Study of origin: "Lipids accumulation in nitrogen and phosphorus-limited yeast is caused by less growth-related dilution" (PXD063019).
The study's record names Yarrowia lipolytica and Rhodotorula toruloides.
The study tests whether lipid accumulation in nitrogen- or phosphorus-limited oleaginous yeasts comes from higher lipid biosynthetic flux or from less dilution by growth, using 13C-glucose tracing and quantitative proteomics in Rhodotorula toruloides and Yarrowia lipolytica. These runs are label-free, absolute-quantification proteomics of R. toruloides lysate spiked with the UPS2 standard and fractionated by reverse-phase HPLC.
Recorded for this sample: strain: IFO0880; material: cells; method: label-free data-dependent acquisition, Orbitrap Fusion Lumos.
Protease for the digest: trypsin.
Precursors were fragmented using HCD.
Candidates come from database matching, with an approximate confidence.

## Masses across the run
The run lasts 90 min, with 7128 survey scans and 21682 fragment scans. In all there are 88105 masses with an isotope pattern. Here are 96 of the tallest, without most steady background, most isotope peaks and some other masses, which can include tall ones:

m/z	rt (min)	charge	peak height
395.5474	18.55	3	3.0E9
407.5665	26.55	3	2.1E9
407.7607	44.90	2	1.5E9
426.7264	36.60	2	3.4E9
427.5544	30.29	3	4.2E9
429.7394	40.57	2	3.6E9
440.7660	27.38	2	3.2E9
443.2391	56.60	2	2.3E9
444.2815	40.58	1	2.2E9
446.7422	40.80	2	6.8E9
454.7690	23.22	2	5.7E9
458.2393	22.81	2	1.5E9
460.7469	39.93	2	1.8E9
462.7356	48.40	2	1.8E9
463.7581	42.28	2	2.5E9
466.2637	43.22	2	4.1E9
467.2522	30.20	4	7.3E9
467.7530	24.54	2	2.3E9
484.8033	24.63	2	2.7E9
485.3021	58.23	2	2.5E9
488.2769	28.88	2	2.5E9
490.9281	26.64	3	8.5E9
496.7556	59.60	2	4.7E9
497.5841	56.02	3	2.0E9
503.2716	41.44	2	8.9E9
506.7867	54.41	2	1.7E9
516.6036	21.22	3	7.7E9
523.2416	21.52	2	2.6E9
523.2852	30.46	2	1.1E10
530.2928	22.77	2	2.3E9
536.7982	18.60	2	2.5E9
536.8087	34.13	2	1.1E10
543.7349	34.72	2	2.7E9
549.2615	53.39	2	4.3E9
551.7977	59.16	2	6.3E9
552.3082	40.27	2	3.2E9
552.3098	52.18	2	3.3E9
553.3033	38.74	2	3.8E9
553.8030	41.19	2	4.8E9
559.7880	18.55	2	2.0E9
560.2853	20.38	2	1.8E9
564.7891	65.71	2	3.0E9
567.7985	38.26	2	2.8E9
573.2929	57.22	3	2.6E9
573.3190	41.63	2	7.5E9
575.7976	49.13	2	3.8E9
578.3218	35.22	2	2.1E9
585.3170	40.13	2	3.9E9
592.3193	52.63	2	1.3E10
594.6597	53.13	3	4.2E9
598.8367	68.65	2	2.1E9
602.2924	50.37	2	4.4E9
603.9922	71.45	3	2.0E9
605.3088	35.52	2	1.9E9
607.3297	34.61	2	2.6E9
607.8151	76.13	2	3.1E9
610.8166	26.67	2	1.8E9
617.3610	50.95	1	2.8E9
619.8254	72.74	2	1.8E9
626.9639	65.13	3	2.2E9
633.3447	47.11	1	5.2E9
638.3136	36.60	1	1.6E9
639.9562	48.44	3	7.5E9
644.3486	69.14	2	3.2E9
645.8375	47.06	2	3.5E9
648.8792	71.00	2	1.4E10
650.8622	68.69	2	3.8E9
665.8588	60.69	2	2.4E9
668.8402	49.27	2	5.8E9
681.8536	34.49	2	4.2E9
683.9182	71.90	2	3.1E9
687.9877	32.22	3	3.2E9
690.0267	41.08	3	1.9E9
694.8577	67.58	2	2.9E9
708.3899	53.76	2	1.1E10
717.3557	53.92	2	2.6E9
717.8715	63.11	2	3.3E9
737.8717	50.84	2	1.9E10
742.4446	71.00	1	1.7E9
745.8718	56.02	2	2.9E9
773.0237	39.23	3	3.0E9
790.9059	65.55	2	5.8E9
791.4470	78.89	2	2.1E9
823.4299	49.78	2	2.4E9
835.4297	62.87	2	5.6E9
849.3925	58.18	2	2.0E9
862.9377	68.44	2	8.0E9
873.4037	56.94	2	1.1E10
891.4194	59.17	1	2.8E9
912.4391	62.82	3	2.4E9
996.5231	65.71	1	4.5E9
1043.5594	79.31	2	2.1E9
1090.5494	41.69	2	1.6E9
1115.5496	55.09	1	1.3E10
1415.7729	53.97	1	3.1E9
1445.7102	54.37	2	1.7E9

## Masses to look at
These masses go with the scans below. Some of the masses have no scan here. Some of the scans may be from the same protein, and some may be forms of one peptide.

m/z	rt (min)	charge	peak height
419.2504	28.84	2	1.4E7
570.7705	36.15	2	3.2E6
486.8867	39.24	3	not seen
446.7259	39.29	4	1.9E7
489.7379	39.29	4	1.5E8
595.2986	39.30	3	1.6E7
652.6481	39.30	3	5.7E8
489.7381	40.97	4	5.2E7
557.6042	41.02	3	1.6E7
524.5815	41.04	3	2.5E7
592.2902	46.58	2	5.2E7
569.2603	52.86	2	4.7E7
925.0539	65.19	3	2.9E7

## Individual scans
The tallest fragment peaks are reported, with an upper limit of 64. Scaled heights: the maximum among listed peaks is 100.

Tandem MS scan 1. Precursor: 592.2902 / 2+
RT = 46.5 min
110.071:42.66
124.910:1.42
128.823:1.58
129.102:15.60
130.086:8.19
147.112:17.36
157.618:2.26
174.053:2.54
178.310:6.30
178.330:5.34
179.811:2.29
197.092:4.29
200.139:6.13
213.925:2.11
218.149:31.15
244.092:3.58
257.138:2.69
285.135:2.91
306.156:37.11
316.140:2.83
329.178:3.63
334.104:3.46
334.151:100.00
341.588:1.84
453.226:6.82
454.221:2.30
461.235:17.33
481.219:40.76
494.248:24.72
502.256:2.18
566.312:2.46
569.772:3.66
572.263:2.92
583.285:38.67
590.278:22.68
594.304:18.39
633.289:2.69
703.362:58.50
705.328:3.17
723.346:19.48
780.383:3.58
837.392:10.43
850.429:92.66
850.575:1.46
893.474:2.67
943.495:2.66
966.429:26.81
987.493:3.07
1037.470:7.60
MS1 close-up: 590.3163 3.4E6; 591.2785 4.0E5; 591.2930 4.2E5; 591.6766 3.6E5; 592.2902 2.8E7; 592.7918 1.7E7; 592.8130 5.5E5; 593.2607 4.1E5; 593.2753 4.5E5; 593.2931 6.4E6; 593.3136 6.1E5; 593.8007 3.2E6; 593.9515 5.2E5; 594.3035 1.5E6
Putative peptide: VD[Dehydrated]HFLENEAK (90%)
From: 6-phosphogluconate dehydrogenase, decarboxylating (AAT19DRAFT_15167, A0A2T0A6H7)
Assigned peaks: 110.071: imm. H | 129.102: y1-H2O | 130.086: y1-NH3 | 147.112: y1 | 197.092: b2 | 200.139: y2-H2O | 218.149: y2 | 244.092: int. EN | 257.138: int. HF-CO | 285.135: int. HF | 306.156: a3 | 316.140: b3-H2O | 329.178: y3-H2O | 334.151: b3 | 453.226: a4 | 461.235: y4 | 481.219: b4 | 494.248: y8++ | 566.312: a5 | 572.263: y5-H2O | 583.285: precursor-H2O++ | 590.278: y5 | 594.304: b5 | 703.362: y6 | 723.346: b6 | 837.392: b7 | 850.429: y7 | 966.429: b8 | 987.493: y8 | 1037.470: b9

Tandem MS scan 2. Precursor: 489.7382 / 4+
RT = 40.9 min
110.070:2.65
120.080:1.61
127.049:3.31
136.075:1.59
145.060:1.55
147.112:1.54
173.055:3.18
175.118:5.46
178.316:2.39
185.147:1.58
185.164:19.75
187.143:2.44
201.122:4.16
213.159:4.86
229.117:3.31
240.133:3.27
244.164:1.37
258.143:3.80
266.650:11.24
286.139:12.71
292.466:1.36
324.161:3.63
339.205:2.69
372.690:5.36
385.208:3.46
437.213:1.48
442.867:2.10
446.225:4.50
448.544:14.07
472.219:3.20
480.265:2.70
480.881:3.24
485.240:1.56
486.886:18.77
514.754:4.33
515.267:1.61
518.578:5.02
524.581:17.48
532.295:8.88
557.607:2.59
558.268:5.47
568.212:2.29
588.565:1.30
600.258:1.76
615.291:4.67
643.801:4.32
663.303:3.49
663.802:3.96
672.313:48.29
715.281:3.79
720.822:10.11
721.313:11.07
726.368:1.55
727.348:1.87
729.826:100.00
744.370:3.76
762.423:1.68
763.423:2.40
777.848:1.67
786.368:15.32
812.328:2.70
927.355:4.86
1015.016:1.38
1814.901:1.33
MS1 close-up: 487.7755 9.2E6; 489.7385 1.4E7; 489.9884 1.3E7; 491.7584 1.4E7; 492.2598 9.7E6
Putative peptide: GDIVIDGGNSHFPDSNRR (99%)
From: 6-phosphogluconate dehydrogenase, decarboxylating (AAT19DRAFT_15167, A0A2T0A6H7)
Assigned peaks: 110.070: imm. H | 120.080: imm. F | 145.060: a2 | 173.055: b2 | 175.118: y1 | 185.164: int. IV-CO | 201.122: int. DI-CO | 213.159: int. IV | 229.117: int. DI | 258.143: a3 | 266.650: y4++ | 286.139: b3 | 324.161: y5++ | 372.690: y6++ | 385.208: b4 | 446.225: y7++ | 448.544: y12+++ | 485.240: precursor-H2O++++ | 486.886: y13+++ | 514.754: y8++ | 515.267: y4-NH3 | 524.581: y14+++ | 532.295: y4 | 557.607: y15+++ | 558.268: y9++ | 615.291: y10++ | 643.801: y11++ | 663.303: y12-H2O++ | 663.802: y12-NH3++ | 672.313: y12++ | 720.822: y13-H2O++ | 721.313: y13-NH3++ | 726.368: y6-H2O | 729.826: y13++ | 744.370: y6 | 777.848: y14-NH3++ | 786.368: y14++

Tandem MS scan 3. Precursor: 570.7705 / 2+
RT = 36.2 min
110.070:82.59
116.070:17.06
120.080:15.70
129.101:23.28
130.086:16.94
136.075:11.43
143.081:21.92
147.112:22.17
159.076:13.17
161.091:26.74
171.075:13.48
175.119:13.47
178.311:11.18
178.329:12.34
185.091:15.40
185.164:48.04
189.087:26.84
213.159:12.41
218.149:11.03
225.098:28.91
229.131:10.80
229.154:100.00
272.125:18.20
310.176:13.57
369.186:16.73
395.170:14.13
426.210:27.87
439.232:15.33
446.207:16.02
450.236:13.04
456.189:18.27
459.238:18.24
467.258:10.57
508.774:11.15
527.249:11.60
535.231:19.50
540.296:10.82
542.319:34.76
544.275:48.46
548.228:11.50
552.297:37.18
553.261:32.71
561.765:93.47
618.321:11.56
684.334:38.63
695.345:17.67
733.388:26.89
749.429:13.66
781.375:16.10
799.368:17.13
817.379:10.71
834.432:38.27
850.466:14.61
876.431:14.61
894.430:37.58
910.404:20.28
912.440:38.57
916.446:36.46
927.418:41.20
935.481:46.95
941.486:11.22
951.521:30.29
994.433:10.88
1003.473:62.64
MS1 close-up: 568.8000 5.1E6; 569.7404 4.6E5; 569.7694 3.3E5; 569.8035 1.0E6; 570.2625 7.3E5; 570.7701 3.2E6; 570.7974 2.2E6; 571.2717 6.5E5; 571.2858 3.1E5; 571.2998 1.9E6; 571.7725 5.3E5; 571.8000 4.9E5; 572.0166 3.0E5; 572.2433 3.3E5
Putative peptide: HSVEELC[Nethylmaleimide]AK (99%)
From: 6-phosphogluconate dehydrogenase, decarboxylating (AAT19DRAFT_15167, A0A2T0A6H7)
Assigned peaks: 110.070: imm. H | 129.101: y1-H2O | 130.086: y1-NH3 | 147.112: y1 | 218.149: y2 | 225.098: b2 | 446.207: y3 | 561.765: precursor-H2O++ | 695.345: b6 | 799.368: y6-H2O | 817.379: y6 | 916.446: y7 | 994.433: b8 | 1003.473: y8

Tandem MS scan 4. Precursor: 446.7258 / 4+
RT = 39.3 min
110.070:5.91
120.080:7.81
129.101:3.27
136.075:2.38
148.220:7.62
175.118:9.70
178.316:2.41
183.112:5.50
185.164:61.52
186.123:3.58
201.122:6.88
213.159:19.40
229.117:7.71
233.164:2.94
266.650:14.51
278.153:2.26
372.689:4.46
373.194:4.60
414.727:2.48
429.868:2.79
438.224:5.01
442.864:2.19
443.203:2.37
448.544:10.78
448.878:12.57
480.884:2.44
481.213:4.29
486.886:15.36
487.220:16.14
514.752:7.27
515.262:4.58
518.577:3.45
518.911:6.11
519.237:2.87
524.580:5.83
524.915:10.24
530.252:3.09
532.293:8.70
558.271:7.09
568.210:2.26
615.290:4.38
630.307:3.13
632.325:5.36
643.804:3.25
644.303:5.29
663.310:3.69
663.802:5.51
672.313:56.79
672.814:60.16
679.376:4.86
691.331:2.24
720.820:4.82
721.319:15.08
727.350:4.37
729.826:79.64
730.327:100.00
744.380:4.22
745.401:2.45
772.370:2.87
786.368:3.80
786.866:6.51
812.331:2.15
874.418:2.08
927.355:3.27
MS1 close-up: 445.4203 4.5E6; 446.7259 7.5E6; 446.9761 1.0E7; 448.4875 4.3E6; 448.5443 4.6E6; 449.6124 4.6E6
Relative to scan 2, the neutral mass is about 172.05 Da lighter. The peaks in common include that scan's y10++, y11++, y12++, y12+++, y13++, y13+++, y14++ and y14+++. Shifted by that mass: scan 2's b4 to 213.159 (b2 here).
Putative peptide: IVIDGGNSHFPDSNRR (99%)
From: 6-phosphogluconate dehydrogenase, decarboxylating (AAT19DRAFT_15167, A0A2T0A6H7)
Assigned peaks: 110.070: imm. H | 120.080: imm. F | 175.118: y1 | 185.164: a2 | 201.122: int. ID-CO | 213.159: b2 | 229.117: int. ID | 266.650: y4++ | 372.689: y6++ | 438.224: b9-H2O++ | 448.544: y12+++ | 448.878: y12+++ isotope | 486.886: y13+++ | 487.220: y13+++ isotope | 514.752: y8++ | 515.262: y4-NH3 | 524.580: y14+++ | 524.915: y14+++ isotope | 532.293: y4 | 558.271: y9++ | 615.290: y10++ | 643.804: y11++ | 663.310: y12-H2O++ | 663.802: y12-NH3++ | 672.313: y12++ | 672.814: y12++ isotope | 720.820: y13-H2O++ | 721.319: y13-NH3++ | 729.826: y13++ | 730.327: y13++ isotope | 744.380: y6 | 786.368: y14++ | 786.866: y14++ isotope | 874.418: y7-NH3

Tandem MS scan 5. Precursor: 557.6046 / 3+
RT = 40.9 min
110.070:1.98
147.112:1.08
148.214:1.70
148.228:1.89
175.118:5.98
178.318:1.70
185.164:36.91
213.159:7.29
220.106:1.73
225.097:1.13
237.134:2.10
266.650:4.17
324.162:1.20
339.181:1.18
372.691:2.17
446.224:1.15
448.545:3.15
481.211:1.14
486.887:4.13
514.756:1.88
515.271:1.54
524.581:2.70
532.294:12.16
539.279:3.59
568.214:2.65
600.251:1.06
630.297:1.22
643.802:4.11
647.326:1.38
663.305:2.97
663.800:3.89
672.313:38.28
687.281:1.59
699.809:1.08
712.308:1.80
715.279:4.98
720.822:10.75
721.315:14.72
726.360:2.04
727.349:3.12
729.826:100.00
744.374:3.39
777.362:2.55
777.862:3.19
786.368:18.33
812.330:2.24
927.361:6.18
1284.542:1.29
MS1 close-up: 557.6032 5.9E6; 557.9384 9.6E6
Against scan 4, this peptide measures about 113.08 Da lighter. The peaks in common include scan 4's y8++, y11++, y12++, y12+++, y13++, y13+++, y14++ and y14+++.
Putative peptide: VIDGGNSHFPDSNRR (99%)
From: 6-phosphogluconate dehydrogenase, decarboxylating (AAT19DRAFT_15167, A0A2T0A6H7)
Assigned peaks: 110.070: imm. H | 175.118: y1 | 185.164: a2 | 213.159: b2 | 225.097: int. SH | 266.650: y4++ | 324.162: y5++ | 372.691: y6++ | 446.224: y7++ | 448.545: y12+++ | 486.887: y13+++ | 514.756: y8++ | 515.271: y4-NH3 | 524.581: y14+++ | 532.294: y4 | 630.297: y5-NH3 | 643.802: y11++ | 647.326: y5 | 663.305: y12-H2O++ | 663.800: y12-NH3++ | 672.313: y12++ | 720.822: y13-H2O++ | 721.315: y13-NH3++ | 726.360: y6-H2O | 727.349: y6-NH3 | 729.826: y13++ | 744.374: y6 | 777.362: y14-H2O++ | 777.862: y14-NH3++ | 786.368: y14++

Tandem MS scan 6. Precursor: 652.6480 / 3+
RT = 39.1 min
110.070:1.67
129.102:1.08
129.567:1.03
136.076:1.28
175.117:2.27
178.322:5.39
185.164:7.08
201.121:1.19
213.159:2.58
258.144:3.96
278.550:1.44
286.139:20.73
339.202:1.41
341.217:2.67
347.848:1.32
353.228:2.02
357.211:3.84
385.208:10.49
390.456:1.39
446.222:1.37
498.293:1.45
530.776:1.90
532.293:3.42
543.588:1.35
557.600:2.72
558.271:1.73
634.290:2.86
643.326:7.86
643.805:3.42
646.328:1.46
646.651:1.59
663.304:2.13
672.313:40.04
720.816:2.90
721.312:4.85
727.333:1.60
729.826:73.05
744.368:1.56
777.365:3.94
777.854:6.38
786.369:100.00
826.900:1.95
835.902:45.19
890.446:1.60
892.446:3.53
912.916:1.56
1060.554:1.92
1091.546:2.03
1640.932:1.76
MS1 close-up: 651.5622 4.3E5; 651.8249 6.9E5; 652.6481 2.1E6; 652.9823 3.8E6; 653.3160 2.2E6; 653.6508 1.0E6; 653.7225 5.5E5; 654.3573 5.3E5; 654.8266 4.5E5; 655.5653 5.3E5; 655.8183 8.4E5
Same neutral mass as scan 2, at another charge, but 2 min earlier. Shared peaks include scan 2's y6, y7++, y9++, y11++, y12++, y13++, y14++ and y15+++.
Putative peptide: GDIVIDGGNSHFPDSNRR (99%)
From: 6-phosphogluconate dehydrogenase, decarboxylating (AAT19DRAFT_15167, A0A2T0A6H7)
Assigned peaks: 110.070: imm. H | 175.117: y1 | 185.164: int. IV-CO | 213.159: int. IV | 258.144: a3 | 286.139: b3 | 357.211: a4 | 385.208: b4 | 446.222: y7++ | 498.293: b5 | 532.293: y4 | 557.600: y15+++ | 558.271: y9++ | 643.805: y11++ | 646.651: precursor-H2O+++ | 663.304: y12-H2O++ | 672.313: y12++ | 720.816: y13-H2O++ | 721.312: y13-NH3++ | 729.826: y13++ | 744.368: y6 | 777.365: y14-H2O++ | 777.854: y14-NH3++ | 786.369: y14++ | 826.900: y15-H2O++ | 835.902: y15++ | 892.446: y16++

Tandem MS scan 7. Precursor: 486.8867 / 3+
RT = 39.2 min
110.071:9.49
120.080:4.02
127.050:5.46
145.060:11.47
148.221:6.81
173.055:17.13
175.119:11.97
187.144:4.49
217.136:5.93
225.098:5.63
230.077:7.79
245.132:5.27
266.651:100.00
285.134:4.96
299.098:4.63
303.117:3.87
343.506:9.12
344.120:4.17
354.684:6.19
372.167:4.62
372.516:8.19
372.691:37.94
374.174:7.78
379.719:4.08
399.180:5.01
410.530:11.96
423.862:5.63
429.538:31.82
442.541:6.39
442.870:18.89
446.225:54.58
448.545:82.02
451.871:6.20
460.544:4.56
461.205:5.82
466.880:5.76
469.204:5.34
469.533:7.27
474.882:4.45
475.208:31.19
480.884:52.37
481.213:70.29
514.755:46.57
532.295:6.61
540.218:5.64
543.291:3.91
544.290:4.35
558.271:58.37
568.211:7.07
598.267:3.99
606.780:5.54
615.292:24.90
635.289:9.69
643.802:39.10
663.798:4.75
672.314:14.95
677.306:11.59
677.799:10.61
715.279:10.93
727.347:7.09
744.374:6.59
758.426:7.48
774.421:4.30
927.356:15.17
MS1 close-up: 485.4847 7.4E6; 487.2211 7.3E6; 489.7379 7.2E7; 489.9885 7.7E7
Compared with scan 5, the neutral mass is about 212.15 Da lighter. Shared peaks include that scan's y4++, y6, y6++, y7++, y8++, y11++, y12++ and y12+++.
Putative peptide: DGGNSHFPDSNRR (99%)
From: 6-phosphogluconate dehydrogenase, decarboxylating (AAT19DRAFT_15167, A0A2T0A6H7)
Assigned peaks: 110.071: imm. H | 120.080: imm. F | 145.060: a2 | 173.055: b2 | 175.119: y1 | 225.098: int. SH | 230.077: b3 | 266.651: y4++ | 285.134: int. HF | 344.120: b4 | 372.167: int. SHF | 372.691: y6++ | 410.530: y10+++ | 429.538: y11+++ | 446.225: y7++ | 448.545: y12+++ | 480.884: precursor-H2O+++ | 481.213: precursor-NH3+++ | 514.755: y8++ | 532.295: y4 | 540.218: a6 | 558.271: y9++ | 568.211: b6 | 606.780: y10-NH3++ | 615.292: y10++ | 635.289: y11-NH3++ | 643.802: y11++ | 663.798: y12-NH3++ | 672.314: y12++ | 715.279: b7 | 727.347: y6-NH3 | 744.374: y6 | 927.356: b9

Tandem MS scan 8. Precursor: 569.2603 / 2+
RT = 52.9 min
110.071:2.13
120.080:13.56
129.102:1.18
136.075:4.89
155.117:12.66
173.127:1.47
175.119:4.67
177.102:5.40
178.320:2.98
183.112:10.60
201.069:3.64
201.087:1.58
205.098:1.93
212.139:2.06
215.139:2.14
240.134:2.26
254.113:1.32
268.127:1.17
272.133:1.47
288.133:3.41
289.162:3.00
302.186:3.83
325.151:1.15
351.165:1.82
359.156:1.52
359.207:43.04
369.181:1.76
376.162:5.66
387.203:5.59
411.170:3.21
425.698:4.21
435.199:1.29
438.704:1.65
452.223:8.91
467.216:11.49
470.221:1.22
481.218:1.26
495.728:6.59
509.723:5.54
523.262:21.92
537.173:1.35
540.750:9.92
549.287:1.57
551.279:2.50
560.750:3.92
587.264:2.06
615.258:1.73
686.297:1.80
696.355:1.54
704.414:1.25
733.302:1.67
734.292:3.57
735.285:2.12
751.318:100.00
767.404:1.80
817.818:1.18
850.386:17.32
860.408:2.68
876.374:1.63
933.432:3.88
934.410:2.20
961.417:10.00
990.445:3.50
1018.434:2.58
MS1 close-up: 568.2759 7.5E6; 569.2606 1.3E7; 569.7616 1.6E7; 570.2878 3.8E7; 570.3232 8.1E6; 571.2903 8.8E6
Putative peptide: GFT[Dehydrated]VC[Nethylmaleimide]AYNR (90%)
From: 6-phosphogluconate dehydrogenase, decarboxylating (AAT19DRAFT_15167, A0A2T0A6H7)
Assigned peaks: 120.080: imm. F | 136.075: imm. Y | 155.117: int. T[Dehydrated]V-CO | 175.119: y1 | 177.102: a2 | 183.112: int. T[Dehydrated]V | 205.098: b2 | 272.133: y2-NH3 | 288.133: b3 | 289.162: y2 | 359.207: a4 | 376.162: y5++ | 387.203: b4 | 411.170: int. T[Dehydrated]VC[Nethylmaleimide] | 425.698: y6++ | 435.199: y3-NH3 | 452.223: y3 | 467.216: y7++ | 523.262: y4 | 540.750: y8++ | 560.750: precursor-NH3++ | 587.264: a5 | 615.258: b5 | 686.297: b6 | 734.292: y5-NH3 | 751.318: y5 | 850.386: y6 | 933.432: y7

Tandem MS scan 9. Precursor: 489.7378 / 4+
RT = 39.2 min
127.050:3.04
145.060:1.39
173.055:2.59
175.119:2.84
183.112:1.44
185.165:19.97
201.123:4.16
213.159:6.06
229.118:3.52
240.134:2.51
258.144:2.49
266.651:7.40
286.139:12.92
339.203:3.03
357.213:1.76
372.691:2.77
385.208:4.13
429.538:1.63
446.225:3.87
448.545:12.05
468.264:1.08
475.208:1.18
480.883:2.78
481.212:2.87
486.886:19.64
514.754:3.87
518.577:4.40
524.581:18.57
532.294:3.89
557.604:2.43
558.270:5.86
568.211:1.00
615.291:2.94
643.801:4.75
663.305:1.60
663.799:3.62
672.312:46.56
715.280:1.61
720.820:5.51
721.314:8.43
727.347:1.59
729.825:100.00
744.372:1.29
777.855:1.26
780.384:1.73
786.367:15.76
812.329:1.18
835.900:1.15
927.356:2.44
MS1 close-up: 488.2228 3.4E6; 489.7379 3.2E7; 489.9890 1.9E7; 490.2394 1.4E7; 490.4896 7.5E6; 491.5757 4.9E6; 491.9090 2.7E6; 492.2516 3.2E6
The same neutral mass as scan 6, at another charge and at about the same time. Shared peaks include that scan's y7++, y9++, y11++, y12++, y13++, y14++, y15++ and y15+++.
Putative peptide: GDIVIDGGNSHFPDSNRR (99%)
From: 6-phosphogluconate dehydrogenase, decarboxylating (AAT19DRAFT_15167, A0A2T0A6H7)
Assigned peaks: 145.060: a2 | 173.055: b2 | 175.119: y1 | 185.165: int. IV-CO | 201.123: int. DI-CO | 213.159: int. IV | 229.118: int. DI | 258.144: a3 | 266.651: y4++ | 286.139: b3 | 357.213: a4 | 372.691: y6++ | 385.208: b4 | 429.538: y11+++ | 446.225: y7++ | 448.545: y12+++ | 486.886: y13+++ | 514.754: y8++ | 524.581: y14+++ | 532.294: y4 | 557.604: y15+++ | 558.270: y9++ | 615.291: y10++ | 643.801: y11++ | 663.305: y12-H2O++ | 663.799: y12-NH3++ | 672.312: y12++ | 720.820: y13-H2O++ | 721.314: y13-NH3++ | 727.347: y6-NH3 | 729.825: y13++ | 744.372: y6 | 777.855: y14-NH3++ | 786.367: y14++ | 835.900: y15++

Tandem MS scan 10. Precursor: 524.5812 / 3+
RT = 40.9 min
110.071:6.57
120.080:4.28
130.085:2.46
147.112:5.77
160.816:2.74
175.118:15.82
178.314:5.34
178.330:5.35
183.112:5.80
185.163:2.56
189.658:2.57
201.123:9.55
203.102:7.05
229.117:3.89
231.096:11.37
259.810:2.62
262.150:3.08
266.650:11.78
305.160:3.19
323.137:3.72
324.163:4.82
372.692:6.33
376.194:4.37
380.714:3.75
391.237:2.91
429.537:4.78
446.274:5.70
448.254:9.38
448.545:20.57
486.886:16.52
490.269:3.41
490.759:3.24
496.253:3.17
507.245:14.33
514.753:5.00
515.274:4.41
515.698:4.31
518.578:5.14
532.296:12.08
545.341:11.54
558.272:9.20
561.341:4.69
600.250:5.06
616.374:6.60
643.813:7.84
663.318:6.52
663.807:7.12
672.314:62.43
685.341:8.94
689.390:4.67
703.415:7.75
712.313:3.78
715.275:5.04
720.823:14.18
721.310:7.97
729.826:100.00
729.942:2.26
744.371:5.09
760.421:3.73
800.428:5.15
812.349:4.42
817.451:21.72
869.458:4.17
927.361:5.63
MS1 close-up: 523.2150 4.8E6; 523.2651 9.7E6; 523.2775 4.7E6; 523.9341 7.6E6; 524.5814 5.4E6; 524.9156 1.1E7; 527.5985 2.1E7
Against scan 5, the neutral mass is about 99.07 Da lighter. The two peak together, so the shorter may have broken off the longer in the ion source. The peaks in common include scan 5's y6, y6++, y8++, y11++, y12++, y12+++, y13++ and y13+++.
Putative peptide: IDGGNSHFPDSNRR (99%)
From: 6-phosphogluconate dehydrogenase, decarboxylating (AAT19DRAFT_15167, A0A2T0A6H7)
Assigned peaks: 110.071: imm. H | 120.080: imm. F | 175.118: y1 | 201.123: a2 | 229.117: b2 | 266.650: y4++ | 324.163: y5++ | 372.692: y6++ | 429.537: y11+++ | 448.545: y12+++ | 486.886: y13+++ | 514.753: y8++ | 515.274: y4-NH3 | 518.578: precursor-H2O+++ | 532.296: y4 | 558.272: y9++ | 643.813: y11++ | 663.318: y12-H2O++ | 663.807: y12-NH3++ | 672.314: y12++ | 720.823: y13-H2O++ | 721.310: y13-NH3++ | 729.826: y13++ | 744.371: y6

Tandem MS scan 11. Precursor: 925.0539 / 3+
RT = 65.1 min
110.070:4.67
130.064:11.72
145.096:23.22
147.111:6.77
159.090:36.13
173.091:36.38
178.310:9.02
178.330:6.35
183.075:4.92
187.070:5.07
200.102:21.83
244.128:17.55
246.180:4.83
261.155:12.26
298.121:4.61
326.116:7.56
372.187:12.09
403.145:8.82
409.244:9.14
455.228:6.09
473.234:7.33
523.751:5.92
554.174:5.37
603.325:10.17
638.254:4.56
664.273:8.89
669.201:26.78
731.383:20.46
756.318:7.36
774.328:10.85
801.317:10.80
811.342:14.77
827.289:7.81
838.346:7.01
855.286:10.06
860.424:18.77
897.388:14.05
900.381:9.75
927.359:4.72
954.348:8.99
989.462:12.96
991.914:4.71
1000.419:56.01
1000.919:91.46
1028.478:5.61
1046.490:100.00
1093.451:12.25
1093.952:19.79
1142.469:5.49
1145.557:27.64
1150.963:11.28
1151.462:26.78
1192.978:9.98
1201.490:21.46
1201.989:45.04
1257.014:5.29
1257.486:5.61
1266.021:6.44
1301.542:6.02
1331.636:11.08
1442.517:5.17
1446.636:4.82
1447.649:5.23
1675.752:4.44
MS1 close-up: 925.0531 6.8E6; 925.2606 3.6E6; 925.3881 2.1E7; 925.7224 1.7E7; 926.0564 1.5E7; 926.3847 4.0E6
Putative peptide: TAAQTDGEPC[Nethylmaleimide]C[Nethylmaleimide]DWVGEEGAGHYVK (99%)
From: 6-phosphogluconate dehydrogenase, decarboxylating (AAT19DRAFT_15167, A0A2T0A6H7)
Assigned peaks: 110.070: imm. H | 145.096: a2 | 147.111: y1 | 159.090: imm. W | 173.091: b2 | 187.070: int. GE | 200.102: int. AQ | 244.128: b3 | 246.180: y2 | 298.121: int. PC[Nethylmaleimide]-CO | 326.116: int. PC[Nethylmaleimide] | 372.187: b4 | 403.145: int. TDGE | 409.244: y3 | 455.228: b5-H2O | 473.234: b5 | 523.751: y10++ | 554.174: int. PC[Nethylmaleimide]C[Nethylmaleimide] | 603.325: y5 | 669.201: int. PC[Nethylmaleimide]C[Nethylmaleimide]D | 731.383: y7 | 756.318: b8-H2O | 774.328: b8 | 860.424: y8 | 954.348: int. PC[Nethylmaleimide]C[Nethylmaleimide]DWV | 989.462: y9 | 991.914: y16-NH3++ | 1000.419: y16++ | 1000.919: y16++ isotope | 1028.478: y10-H2O | 1046.490: y10 | 1093.451: y18++ | 1093.952: y18++ isotope | 1145.557: y11 | 1150.963: y19++ | 1151.462: y19++ isotope | 1192.978: y20-NH3++ | 1201.490: y20++ | 1201.989: y20++ isotope | 1257.014: y21-NH3++ | 1331.636: y12 | 1442.517: b12

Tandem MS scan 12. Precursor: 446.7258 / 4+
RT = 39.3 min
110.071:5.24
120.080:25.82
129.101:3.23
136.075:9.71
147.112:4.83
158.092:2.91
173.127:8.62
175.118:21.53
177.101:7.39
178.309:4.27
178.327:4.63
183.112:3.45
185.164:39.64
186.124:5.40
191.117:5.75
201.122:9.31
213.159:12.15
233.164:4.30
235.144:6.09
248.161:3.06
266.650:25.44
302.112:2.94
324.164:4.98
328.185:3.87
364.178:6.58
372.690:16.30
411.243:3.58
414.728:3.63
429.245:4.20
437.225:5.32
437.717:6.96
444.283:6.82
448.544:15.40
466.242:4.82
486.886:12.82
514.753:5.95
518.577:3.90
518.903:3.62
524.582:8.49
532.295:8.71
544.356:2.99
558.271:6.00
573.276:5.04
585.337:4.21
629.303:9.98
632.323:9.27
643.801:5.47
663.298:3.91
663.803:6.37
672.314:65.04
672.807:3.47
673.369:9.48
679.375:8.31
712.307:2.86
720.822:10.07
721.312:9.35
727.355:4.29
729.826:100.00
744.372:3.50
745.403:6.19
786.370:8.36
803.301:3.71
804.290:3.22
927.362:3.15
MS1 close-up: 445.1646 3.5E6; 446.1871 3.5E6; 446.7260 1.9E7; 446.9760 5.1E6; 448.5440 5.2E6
Same precursor as scan 4 and at about the same time. Shared peaks include that scan's y9++, y11++, y12++, y12+++, y13++, y13+++, y14++ and y14+++.
Putative peptide: IVIDGGNSHFPDSNRR (99%)
From: 6-phosphogluconate dehydrogenase, decarboxylating (AAT19DRAFT_15167, A0A2T0A6H7)
Assigned peaks: 110.071: imm. H | 120.080: imm. F | 158.092: y1-NH3 | 175.118: y1 | 185.164: a2 | 213.159: b2 | 266.650: y4++ | 324.164: y5++ | 328.185: int. VID | 364.178: y6-NH3++ | 372.690: y6++ | 448.544: y12+++ | 486.886: y13+++ | 514.753: y8++ | 524.582: y14+++ | 532.295: y4 | 558.271: y9++ | 643.801: y11++ | 663.803: y12-NH3++ | 672.314: y12++ | 720.822: y13-H2O++ | 721.312: y13-NH3++ | 729.826: y13++ | 744.372: y6 | 786.370: y14++

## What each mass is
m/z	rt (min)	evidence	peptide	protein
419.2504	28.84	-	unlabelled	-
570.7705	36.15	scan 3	HSVEELC[Nethylmaleimide]AK	6-phosphogluconate dehydrogenase, decarboxylating (A0A2T0A6H7)
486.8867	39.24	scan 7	DGGNSHFPDSNRR	6-phosphogluconate dehydrogenase, decarboxylating (A0A2T0A6H7)
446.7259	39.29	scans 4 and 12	IVIDGGNSHFPDSNRR	6-phosphogluconate dehydrogenase, decarboxylating (A0A2T0A6H7)
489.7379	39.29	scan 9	GDIVIDGGNSHFPDSNRR	6-phosphogluconate dehydrogenase, decarboxylating (A0A2T0A6H7)
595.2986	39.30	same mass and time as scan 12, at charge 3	IVIDGGNSHFPDSNRR	6-phosphogluconate dehydrogenase, decarboxylating (A0A2T0A6H7)
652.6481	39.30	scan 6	GDIVIDGGNSHFPDSNRR	6-phosphogluconate dehydrogenase, decarboxylating (A0A2T0A6H7)
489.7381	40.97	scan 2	GDIVIDGGNSHFPDSNRR	6-phosphogluconate dehydrogenase, decarboxylating (A0A2T0A6H7)
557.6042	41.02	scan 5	VIDGGNSHFPDSNRR	6-phosphogluconate dehydrogenase, decarboxylating (A0A2T0A6H7)
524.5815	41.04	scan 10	IDGGNSHFPDSNRR	6-phosphogluconate dehydrogenase, decarboxylating (A0A2T0A6H7)
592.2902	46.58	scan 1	VD[Dehydrated]HFLENEAK	6-phosphogluconate dehydrogenase, decarboxylating (A0A2T0A6H7)
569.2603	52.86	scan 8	GFT[Dehydrated]VC[Nethylmaleimide]AYNR	6-phosphogluconate dehydrogenase, decarboxylating (A0A2T0A6H7)
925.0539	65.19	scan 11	TAAQTDGEPC[Nethylmaleimide]C[Nethylmaleimide]DWVGEEGAGHYVK	6-phosphogluconate dehydrogenase, decarboxylating (A0A2T0A6H7)

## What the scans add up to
- Scans 1, 2, 3, 4, 5, 6, 7, 8, 9, 10, 11 and 12: 9 peptides of 6-phosphogluconate dehydrogenase, decarboxylating (AAT19DRAFT_15167, A0A2T0A6H7). These scans cover residues 28-36, 41-50, 58-66, 97-114 and 162-185 of its 491 residues.